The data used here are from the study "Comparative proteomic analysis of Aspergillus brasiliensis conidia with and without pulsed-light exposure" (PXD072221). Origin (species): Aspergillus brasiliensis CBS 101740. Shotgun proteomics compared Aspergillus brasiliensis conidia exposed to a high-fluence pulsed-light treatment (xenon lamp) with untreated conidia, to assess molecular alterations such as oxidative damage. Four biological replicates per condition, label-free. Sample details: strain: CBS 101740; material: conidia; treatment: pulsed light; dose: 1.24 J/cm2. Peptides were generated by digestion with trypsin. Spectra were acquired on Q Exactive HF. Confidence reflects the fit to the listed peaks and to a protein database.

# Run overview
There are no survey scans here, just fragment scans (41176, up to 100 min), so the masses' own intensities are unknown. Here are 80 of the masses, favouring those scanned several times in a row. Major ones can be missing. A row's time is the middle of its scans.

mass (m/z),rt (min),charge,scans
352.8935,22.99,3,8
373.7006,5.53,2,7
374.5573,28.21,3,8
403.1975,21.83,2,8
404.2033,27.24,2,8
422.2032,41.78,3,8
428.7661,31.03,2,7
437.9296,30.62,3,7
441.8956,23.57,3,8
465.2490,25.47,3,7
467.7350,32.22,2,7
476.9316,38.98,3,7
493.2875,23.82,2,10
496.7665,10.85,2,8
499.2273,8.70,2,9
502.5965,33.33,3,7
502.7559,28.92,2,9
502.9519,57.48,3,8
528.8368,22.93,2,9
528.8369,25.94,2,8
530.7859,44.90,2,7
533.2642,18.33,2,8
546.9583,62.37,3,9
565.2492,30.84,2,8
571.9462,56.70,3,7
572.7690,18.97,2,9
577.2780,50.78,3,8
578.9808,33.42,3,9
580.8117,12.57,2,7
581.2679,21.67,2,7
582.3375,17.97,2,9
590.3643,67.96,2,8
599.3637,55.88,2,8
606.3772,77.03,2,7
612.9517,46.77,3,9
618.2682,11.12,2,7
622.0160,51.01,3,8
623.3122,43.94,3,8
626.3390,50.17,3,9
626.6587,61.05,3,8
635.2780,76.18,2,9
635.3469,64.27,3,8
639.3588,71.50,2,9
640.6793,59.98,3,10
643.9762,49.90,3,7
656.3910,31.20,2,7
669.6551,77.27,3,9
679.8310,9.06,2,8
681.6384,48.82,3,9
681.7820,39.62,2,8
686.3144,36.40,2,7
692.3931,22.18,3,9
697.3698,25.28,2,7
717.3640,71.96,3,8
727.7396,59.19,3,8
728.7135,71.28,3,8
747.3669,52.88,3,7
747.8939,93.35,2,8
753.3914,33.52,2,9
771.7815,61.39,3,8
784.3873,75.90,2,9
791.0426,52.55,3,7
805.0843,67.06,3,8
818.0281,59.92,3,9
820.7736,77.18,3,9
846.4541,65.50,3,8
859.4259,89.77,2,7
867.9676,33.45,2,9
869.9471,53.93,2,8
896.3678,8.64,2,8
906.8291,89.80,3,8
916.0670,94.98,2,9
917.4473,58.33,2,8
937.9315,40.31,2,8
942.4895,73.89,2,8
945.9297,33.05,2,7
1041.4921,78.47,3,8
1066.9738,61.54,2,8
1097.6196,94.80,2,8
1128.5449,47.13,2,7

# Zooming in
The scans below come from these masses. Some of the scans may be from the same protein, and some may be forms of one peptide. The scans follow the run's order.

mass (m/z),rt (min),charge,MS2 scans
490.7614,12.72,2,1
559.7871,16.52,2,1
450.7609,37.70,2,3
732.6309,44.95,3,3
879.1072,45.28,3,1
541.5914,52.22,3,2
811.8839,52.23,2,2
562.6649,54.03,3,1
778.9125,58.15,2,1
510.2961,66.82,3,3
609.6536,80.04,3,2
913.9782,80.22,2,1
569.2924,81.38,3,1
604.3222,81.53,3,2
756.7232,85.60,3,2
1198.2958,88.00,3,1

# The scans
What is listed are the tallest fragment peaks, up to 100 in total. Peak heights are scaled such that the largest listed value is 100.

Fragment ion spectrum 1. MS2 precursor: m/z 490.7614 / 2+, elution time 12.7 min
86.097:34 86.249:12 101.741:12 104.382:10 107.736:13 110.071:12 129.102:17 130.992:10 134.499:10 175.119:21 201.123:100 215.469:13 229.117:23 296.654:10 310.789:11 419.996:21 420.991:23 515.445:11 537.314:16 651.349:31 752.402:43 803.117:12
Assigned peaks: y4 at 537.31; y5 at 651.35; y6 at 752.40; b2 at 229.12; y1-H2O at 129.10; a2 at 201.12; imm. L/I at 86.10
Ranking:
  DITNAYRK (probable)
From: 6-phosphogluconate dehydrogenase, decarboxylating (ASPBRDRAFT_70964, A0A1L9V0W5)

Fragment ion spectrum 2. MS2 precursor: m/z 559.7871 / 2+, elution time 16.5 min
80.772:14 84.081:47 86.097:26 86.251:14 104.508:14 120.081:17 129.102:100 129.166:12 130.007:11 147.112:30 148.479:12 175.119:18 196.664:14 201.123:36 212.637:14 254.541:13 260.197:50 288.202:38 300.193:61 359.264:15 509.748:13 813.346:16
Assigned peaks: no ion series assigned
Ranking: unidentified

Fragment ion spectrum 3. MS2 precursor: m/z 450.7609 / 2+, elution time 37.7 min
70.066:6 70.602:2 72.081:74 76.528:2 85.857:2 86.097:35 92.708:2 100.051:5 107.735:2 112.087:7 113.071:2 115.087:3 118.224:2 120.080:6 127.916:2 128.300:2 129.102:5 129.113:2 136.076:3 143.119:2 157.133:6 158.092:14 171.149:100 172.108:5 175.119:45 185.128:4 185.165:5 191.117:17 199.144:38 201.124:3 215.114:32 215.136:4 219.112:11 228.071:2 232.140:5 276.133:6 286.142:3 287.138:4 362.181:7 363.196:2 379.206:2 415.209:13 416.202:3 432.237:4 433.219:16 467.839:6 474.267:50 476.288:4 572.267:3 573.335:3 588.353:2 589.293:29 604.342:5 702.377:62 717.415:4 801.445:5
Assigned peaks: y1 at 175.12; y4 at 474.27; y5 at 589.29; y6 at 702.38; y7 at 801.45; b2 at 199.14; y1-NH3 at 158.09; y2-NH3 at 287.14; y5-NH3 at 572.27; y5-H2O 2+ at 286.14; a2 at 171.15; imm. V at 72.08; imm. L/I at 86.10; imm. R-NH3 at 112.09; imm. R at 129.11
Ranking:
  VVLDGLER (confident)
From: FAD/NAD(P)-binding domain-containing protein (ASPBRDRAFT_56657, A0A1L9UDZ1)

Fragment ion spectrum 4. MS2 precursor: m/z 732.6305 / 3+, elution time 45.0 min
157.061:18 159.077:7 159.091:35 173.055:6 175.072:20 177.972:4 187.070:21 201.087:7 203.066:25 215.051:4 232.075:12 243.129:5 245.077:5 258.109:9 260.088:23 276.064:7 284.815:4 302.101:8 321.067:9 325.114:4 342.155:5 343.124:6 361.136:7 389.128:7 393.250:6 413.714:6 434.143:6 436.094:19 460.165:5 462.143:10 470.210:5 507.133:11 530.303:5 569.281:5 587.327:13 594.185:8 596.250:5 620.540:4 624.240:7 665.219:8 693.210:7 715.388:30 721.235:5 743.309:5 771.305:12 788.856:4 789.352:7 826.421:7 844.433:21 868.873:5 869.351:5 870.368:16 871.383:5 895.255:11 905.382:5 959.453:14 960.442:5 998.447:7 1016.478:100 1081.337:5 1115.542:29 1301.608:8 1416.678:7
Assigned peaks: y3 at 393.25; y4 at 530.30; y5 at 587.33; y7 at 715.39; y8 at 844.43; y9 at 959.45; y10 at 1016.48; y11 at 1115.54; y12 at 1301.61; y13 at 1416.68; y14 2+ at 788.86; y15 2+ at 868.87; b2 at 203.07; b3 at 260.09; b4 at 389.13; b5 at 460.17; b8 at 895.26; b9 at 1081.34; y8-H2O at 826.42; y8-H2O 2+ at 413.71; a2 at 175.07; a4 at 361.14; int(GE-CO) at 159.08; int(DG) at 173.06; int(GE) at 187.07; int(EA) at 201.09; int(AC(+57.02)) at 232.08; int(DE) at 245.08; int(GEA) at 258.11; int(C(+57.02)D) at 276.06; int(C(+57.02)C(+57.02)) at 321.07; int(GHF) at 342.16; int(C(+57.02)C(+57.02)D) at 436.09; int(C(+57.02)DW) at 462.14; int(AC(+57.02)C(+57.02)D) at 507.13; imm. W at 159.09; y14 2+ 13C at 789.35
Ranking:
  SDGEAC(+57.02)C(+57.02)DWVGDEGAGHFVK (confident)
From: 6-phosphogluconate dehydrogenase, decarboxylating (ASPBRDRAFT_70964, A0A1L9V0W5)

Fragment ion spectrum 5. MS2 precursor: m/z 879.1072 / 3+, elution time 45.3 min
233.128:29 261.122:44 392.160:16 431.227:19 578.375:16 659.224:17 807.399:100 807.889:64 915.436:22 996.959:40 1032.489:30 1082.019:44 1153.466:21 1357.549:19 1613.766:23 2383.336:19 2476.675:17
Assigned peaks: y14 at 1613.77; y14 2+ at 807.40; y16 2+ at 915.44; y17 2+ at 996.96; y18 2+ at 1032.49; y19 2+ at 1082.02; int(PY-CO) at 233.13; int(PY) at 261.12; int(PYVA) at 431.23
Ranking:
  IVPYVAYTDPQFGHVGLHEHEAR (possible)
From: FAD/NAD(P)-binding domain-containing protein (ASPBRDRAFT_56657, A0A1L9UDZ1), if the peptide is right

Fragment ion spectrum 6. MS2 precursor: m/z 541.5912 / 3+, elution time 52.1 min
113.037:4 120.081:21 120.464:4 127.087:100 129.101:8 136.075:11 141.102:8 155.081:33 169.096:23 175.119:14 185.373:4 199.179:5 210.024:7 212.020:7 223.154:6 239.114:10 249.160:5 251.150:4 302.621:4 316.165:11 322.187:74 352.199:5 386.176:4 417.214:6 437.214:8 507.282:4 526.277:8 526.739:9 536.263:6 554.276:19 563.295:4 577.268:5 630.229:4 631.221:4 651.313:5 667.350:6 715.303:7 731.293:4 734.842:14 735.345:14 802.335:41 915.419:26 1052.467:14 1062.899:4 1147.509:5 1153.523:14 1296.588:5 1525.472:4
Assigned peaks: y1 at 175.12; y2 at 322.19; y3 at 437.21; y5 at 715.30; y6 at 802.34; y7 at 915.42; y8 2+ at 526.74; y9 at 1153.52; y9 2+ at 577.27; y12 2+ at 734.84; b2 at 155.08; b10 2+ at 536.26; a2 at 127.09; int(PA-CO) at 141.10; int(PA) at 169.10; int(HI-CO) at 223.15; int(TH) at 239.11; int(HI) at 251.15; int(PAF) at 316.17; int(THI) at 352.20; int(PAFT) at 417.21; imm. F at 120.08; imm. Y at 136.08; y12 2+ 13C at 735.35
Ranking:
  GPPAFTHISYDDFR (confident)
From: FAD/NAD(P)-binding domain-containing protein (ASPBRDRAFT_56657, A0A1L9UDZ1)

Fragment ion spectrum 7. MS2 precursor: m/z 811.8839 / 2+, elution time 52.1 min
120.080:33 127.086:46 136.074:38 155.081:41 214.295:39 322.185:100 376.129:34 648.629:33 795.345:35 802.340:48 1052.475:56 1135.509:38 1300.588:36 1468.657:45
Same neutral mass as scan 6, at another charge and at about the same time. Recurring here: scan 6's b2, y2 and y6.
Assigned peaks: y2 at 322.19; y6 at 802.34; y8 at 1052.48; y10 at 1300.59; y12 at 1468.66; b2 at 155.08; y9-H2O at 1135.51; a2 at 127.09; imm. F at 120.08; imm. Y at 136.07
Ranking:
  GPPAFTHISYDDFR (probable)
From: FAD/NAD(P)-binding domain-containing protein (ASPBRDRAFT_56657, A0A1L9UDZ1)

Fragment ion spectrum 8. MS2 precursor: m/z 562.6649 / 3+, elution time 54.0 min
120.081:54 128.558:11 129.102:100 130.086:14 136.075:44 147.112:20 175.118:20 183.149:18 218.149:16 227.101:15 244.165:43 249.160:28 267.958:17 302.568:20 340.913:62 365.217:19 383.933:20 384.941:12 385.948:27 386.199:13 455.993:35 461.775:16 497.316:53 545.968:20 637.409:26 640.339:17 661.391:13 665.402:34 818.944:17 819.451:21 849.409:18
Assigned peaks: y1 at 147.11; y2 at 218.15; y3 at 365.22; b5 at 497.32; b5 2+ at 249.16; b7 at 665.40; b9 2+ at 461.78; y1-H2O at 129.10; y1-NH3 at 130.09; a7 at 637.41; imm. F at 120.08
Ranking:
  RGLGLPAKEIADVFAK as its M+1 isotope (probable)
From: 6-phosphogluconate dehydrogenase, decarboxylating (ASPBRDRAFT_70964, A0A1L9V0W5)

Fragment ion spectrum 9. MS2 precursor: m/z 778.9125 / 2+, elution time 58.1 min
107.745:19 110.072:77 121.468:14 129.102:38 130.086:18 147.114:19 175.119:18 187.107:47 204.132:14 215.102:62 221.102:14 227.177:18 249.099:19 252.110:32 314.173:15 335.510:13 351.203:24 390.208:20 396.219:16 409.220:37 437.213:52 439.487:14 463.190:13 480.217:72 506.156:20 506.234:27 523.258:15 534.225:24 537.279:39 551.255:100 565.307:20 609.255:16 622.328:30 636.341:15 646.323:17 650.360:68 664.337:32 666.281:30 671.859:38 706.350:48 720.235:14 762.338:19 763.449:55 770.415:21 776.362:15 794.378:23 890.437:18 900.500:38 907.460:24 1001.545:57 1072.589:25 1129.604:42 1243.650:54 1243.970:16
Assigned peaks: y1 at 175.12; y4 at 390.21; y5 at 537.28; y6 at 650.36; y7 at 763.45; y8 at 900.50; y9 at 1001.55; y10 at 1072.59; y11 at 1129.60; y11 2+ at 565.31; y12 at 1243.65; y12 2+ at 622.33; y13 2+ at 671.86; b2 at 215.10; b3 at 314.17; b8 at 794.38; b9 at 907.46; b8-H2O at 776.36; b9-NH3 at 890.44; a2 at 187.11; int(IL) at 227.18; imm. H at 110.07
Ranking:
  E(+14.02)AVNGATHILFASGR (probable)
From: FAD/NAD(P)-binding domain-containing protein (ASPBRDRAFT_56657, A0A1L9UDZ1)

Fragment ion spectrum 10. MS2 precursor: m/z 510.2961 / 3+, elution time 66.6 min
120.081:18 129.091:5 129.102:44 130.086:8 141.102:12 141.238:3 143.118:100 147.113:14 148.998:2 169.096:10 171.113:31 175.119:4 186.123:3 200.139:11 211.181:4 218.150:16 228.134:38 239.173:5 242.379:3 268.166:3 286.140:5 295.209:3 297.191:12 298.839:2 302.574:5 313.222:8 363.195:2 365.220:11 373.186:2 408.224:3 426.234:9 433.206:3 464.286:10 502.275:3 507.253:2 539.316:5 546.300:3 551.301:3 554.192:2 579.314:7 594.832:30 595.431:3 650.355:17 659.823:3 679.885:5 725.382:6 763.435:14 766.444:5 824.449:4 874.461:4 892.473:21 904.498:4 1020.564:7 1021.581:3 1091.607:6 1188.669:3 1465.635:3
Assigned peaks: y1 at 147.11; y2 at 218.15; y3 at 365.22; y4 at 464.29; y5 at 579.31; y6 at 650.36; y7 at 763.44; y8 at 892.47; y9 at 1020.56; y10 at 1091.61; y11 at 1188.67; y11 2+ at 594.83; y13 2+ at 679.89; b2 at 171.11; b3 at 228.13; b8 at 766.44; y1-H2O at 129.10; y1-NH3 at 130.09; y8-H2O at 874.46; y9-NH3 2+ at 502.28; a2 at 143.12; a3 at 200.14; int(PA-CO) at 141.10; int(PA) at 169.10; int(GLP) at 268.17; int(ADV) at 286.14; int(PAK) at 297.19; int(PAKE) at 426.23; int(ADVF) at 433.21; int(PAKEI) at 539.32; imm. F at 120.08
Ranking:
  GLGLPAKEIADVFAK (confident)
From: 6-phosphogluconate dehydrogenase, decarboxylating (ASPBRDRAFT_70964, A0A1L9V0W5)

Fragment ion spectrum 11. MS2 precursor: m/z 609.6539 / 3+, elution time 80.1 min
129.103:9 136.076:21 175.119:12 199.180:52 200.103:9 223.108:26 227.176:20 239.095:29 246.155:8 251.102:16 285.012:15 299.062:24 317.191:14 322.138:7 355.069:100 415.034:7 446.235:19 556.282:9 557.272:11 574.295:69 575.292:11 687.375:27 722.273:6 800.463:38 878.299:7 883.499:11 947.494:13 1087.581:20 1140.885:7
Assigned peaks: y1 at 175.12; y2 at 246.16; y3 at 317.19; y4 at 446.24; y5 at 574.30; y6 at 687.38; y7 at 800.46; y8 at 947.49; b2 at 227.18; y5-H2O at 556.28; y5-NH3 at 557.27; y8-CH4SO at 883.50; y10-CH4SO at 1087.58; a2 at 199.18; int(AQ) at 200.10; int(SY-CO) at 223.11; int(SY) at 251.10; int(SYA) at 322.14; imm. Y at 136.08
Ranking:
  IISYAQGFM(+15.99)LIQEAAR (confident)
From: 6-phosphogluconate dehydrogenase, decarboxylating (ASPBRDRAFT_70964, A0A1L9V0W5)

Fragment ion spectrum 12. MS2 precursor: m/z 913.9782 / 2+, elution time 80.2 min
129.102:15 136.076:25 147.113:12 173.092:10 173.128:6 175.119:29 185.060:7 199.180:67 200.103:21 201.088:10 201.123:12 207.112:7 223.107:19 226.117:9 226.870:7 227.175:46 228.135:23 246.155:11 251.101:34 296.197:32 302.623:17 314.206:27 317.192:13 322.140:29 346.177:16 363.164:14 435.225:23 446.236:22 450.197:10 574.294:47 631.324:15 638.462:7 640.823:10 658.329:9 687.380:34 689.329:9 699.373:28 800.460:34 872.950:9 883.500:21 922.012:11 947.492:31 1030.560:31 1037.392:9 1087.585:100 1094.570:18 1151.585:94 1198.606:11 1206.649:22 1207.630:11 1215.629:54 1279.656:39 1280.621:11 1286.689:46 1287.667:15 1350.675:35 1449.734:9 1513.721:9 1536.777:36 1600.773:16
The same neutral mass as scan 11, in a different charge state and at about the same time. Shared peaks include scan 11's y1, y2, y3, y4, y5, y6, y7 and y8.
Assigned peaks: y1 at 175.12; y2 at 246.16; y3 at 317.19; y4 at 446.24; y5 at 574.29; y6 at 687.38; y7 at 800.46; y8 at 947.49; y9 at 1094.57; y10 at 1151.59; y11 at 1279.66; y12 at 1350.68; y13 at 1513.72; y14 at 1600.77; b2 at 227.18; b3 at 314.21; y8-CH4SO at 883.50; y9-CH4SO at 1030.56; y10-CH4SO at 1087.59; y11-H2O 2+ at 631.32; y12-CH4SO at 1286.69; y14-CH4SO at 1536.78; b3-H2O at 296.20; a2 at 199.18; int(EA-CO) at 173.09; int(IS-CO) at 173.13; int(AQ) at 200.10; int(EA) at 201.09; int(IS) at 201.12; int(SY-CO) at 223.11; int(SY) at 251.10; int(SYA) at 322.14; int(YAQ) at 363.16; int(ISYA) at 435.23; int(SYAQ) at 450.20; imm. Y at 136.08
Ranking:
  IISYAQGFM(+15.99)LIQEAAR (confident)
From: 6-phosphogluconate dehydrogenase, decarboxylating (ASPBRDRAFT_70964, A0A1L9V0W5)

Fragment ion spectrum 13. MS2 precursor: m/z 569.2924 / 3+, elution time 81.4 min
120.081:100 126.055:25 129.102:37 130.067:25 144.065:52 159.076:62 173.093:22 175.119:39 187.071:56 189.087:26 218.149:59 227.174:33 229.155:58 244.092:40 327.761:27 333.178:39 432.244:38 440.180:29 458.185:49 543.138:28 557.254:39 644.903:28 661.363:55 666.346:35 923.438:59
Assigned peaks: y2 at 218.15; y3 at 333.18; y4 at 432.24; y6 at 666.35; y9 at 923.44; b2 at 187.07; b3 at 244.09; b5 at 458.19; b6 at 557.25; y1-H2O at 129.10; b5-H2O at 440.18; a2 at 159.08; int(II) at 227.17; imm. F at 120.08
Ranking:
  DAGVDVIIGEASFVDAK (confident)
From: FAD/NAD(P)-binding domain-containing protein (ASPBRDRAFT_56657, A0A1L9UDZ1)

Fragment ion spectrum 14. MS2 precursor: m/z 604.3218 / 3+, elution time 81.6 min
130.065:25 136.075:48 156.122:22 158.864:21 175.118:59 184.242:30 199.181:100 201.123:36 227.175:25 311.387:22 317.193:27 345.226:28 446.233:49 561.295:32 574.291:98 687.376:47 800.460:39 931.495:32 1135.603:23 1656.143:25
Compared with scan 11, the neutral mass is about 16.00 Da lighter. Shared peaks include that scan's b2, y1, y3, y4, y5, y6 and y7. Moved by the same mass: scan 11's y8 to 931.50.
Assigned peaks: y1 at 175.12; y3 at 317.19; y4 at 446.23; y5 at 574.29; y6 at 687.38; y7 at 800.46; y8 at 931.50; y10 at 1135.60; b2 at 227.18; a2 at 199.18; int(IS) at 201.12; imm. Y at 136.08
Ranking:
  IISYAQGFMLIQEAAR (confident)
From: 6-phosphogluconate dehydrogenase, decarboxylating (ASPBRDRAFT_70964, A0A1L9V0W5)

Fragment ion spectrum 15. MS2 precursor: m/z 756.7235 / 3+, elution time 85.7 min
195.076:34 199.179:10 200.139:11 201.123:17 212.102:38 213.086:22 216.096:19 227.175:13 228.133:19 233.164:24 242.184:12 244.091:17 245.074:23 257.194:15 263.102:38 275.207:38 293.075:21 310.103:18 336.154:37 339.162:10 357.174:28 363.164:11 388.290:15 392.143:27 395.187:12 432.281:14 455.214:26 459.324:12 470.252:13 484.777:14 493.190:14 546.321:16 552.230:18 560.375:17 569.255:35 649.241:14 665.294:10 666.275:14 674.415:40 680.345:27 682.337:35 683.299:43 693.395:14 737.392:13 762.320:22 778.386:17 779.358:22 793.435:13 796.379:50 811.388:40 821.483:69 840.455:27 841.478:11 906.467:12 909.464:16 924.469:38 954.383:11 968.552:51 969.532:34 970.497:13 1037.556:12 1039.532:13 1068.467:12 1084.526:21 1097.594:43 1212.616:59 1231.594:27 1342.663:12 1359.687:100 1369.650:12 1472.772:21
Assigned peaks: y2 at 275.21; y3 at 388.29; y4 at 459.32; y5 at 560.38; y6 at 674.42; y7 at 821.48; y8 at 968.55; y8 2+ at 484.78; y9 at 1097.59; y10 at 1212.62; y11 at 1359.69; y11 2+ at 680.35; y12 at 1472.77; y13 2+ at 793.44; b2 at 212.10; b5 at 569.26; b6 at 683.30; b7 at 796.38; b8 at 909.46; y2-H2O at 257.19; y11-NH3 at 1342.66; y15-NH3 2+ at 906.47; b2-NH3 at 195.08; b3-NH3 at 310.10; b5-NH3 at 552.23; b6-NH3 at 666.28; b7-NH3 at 779.36; int(LL-CO) at 199.18; int(NL-CO) at 200.14; int(PD) at 213.09; int(NT) at 216.10; int(LL) at 227.18; int(NL) at 228.13; int(IK) at 242.18; int(EN) at 244.09; int(DE) at 245.07; int(FD) at 263.10; int(LEN-H2O) at 339.16; int(LEN) at 357.17; int(FNT) at 363.16; int(FDE) at 392.14; int(PDLE) at 455.21; int(PDLENL) at 682.34
Ranking:
  NPDLENLLFDEFFNTAIKK (probable)
From: 6-phosphogluconate dehydrogenase, decarboxylating (ASPBRDRAFT_70964, A0A1L9V0W5)

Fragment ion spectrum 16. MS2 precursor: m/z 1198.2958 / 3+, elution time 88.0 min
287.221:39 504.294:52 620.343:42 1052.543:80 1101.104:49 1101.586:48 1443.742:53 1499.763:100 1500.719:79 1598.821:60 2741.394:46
Assigned peaks: y5 at 620.34; y9 at 1052.54; y14 at 1499.76; y15 at 1598.82; y21 2+ at 1101.10
Ranking:
  VLDSTSIM(+15.99)ELGEVPGHLVVVGGGYIGVEFGQLFR as its M+2 isotope (possible)
From: FAD/NAD(P)-binding domain-containing protein (ASPBRDRAFT_56657, A0A1L9UDZ1), if the peptide is right

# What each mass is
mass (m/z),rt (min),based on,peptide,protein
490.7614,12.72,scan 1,DITNAYRK,"6-phosphogluconate dehydrogenase, decarboxylating (A0A1L9V0W5)"
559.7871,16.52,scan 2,unknown,-
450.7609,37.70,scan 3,VVLDGLER,FAD/NAD(P)-binding domain-containing protein (A0A1L9UDZ1)
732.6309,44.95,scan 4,SDGEAC(+57.02)C(+57.02)DWVGDEGAGHFVK,"6-phosphogluconate dehydrogenase, decarboxylating (A0A1L9V0W5)"
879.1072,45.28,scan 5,IVPYVAYTDPQFGHVGLHEHEAR (uncertain),"FAD/NAD(P)-binding domain-containing protein (A0A1L9UDZ1), if the peptide is right"
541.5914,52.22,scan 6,GPPAFTHISYDDFR,FAD/NAD(P)-binding domain-containing protein (A0A1L9UDZ1)
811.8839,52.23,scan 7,GPPAFTHISYDDFR,FAD/NAD(P)-binding domain-containing protein (A0A1L9UDZ1)
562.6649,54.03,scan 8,RGLGLPAKEIADVFAK as its M+1 isotope,"6-phosphogluconate dehydrogenase, decarboxylating (A0A1L9V0W5)"
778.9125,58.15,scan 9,E(+14.02)AVNGATHILFASGR,FAD/NAD(P)-binding domain-containing protein (A0A1L9UDZ1)
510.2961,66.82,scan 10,GLGLPAKEIADVFAK,"6-phosphogluconate dehydrogenase, decarboxylating (A0A1L9V0W5)"
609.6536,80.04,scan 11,IISYAQGFM(+15.99)LIQEAAR,"6-phosphogluconate dehydrogenase, decarboxylating (A0A1L9V0W5)"
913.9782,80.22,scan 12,IISYAQGFM(+15.99)LIQEAAR,"6-phosphogluconate dehydrogenase, decarboxylating (A0A1L9V0W5)"
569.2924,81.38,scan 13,DAGVDVIIGEASFVDAK,FAD/NAD(P)-binding domain-containing protein (A0A1L9UDZ1)
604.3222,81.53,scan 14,IISYAQGFMLIQEAAR,"6-phosphogluconate dehydrogenase, decarboxylating (A0A1L9V0W5)"
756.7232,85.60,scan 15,NPDLENLLFDEFFNTAIKK,"6-phosphogluconate dehydrogenase, decarboxylating (A0A1L9V0W5)"
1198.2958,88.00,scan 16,VLDSTSIM(+15.99)ELGEVPGHLVVVGGGYIGVEFGQLFR as its M+2 isotope (uncertain),"FAD/NAD(P)-binding domain-containing protein (A0A1L9UDZ1), if the peptide is right"

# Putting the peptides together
- Scans 1, 4, 8, 10, 11, 12, 14 and 15: 6 peptides of 6-phosphogluconate dehydrogenase, decarboxylating (ASPBRDRAFT_70964, A0A1L9V0W5). These scans cover residues 184-203, 226-241, 350-365 and 393-419 of its 508 residues.
- Scans 3, 6, 7, 9 and 13: 4 peptides of FAD/NAD(P)-binding domain-containing protein (ASPBRDRAFT_56657, A0A1L9UDZ1). These scans cover residues 118-134, 165-172, 277-291 and 334-347 of its 485 residues. Scans 5 and 16 may belong here too.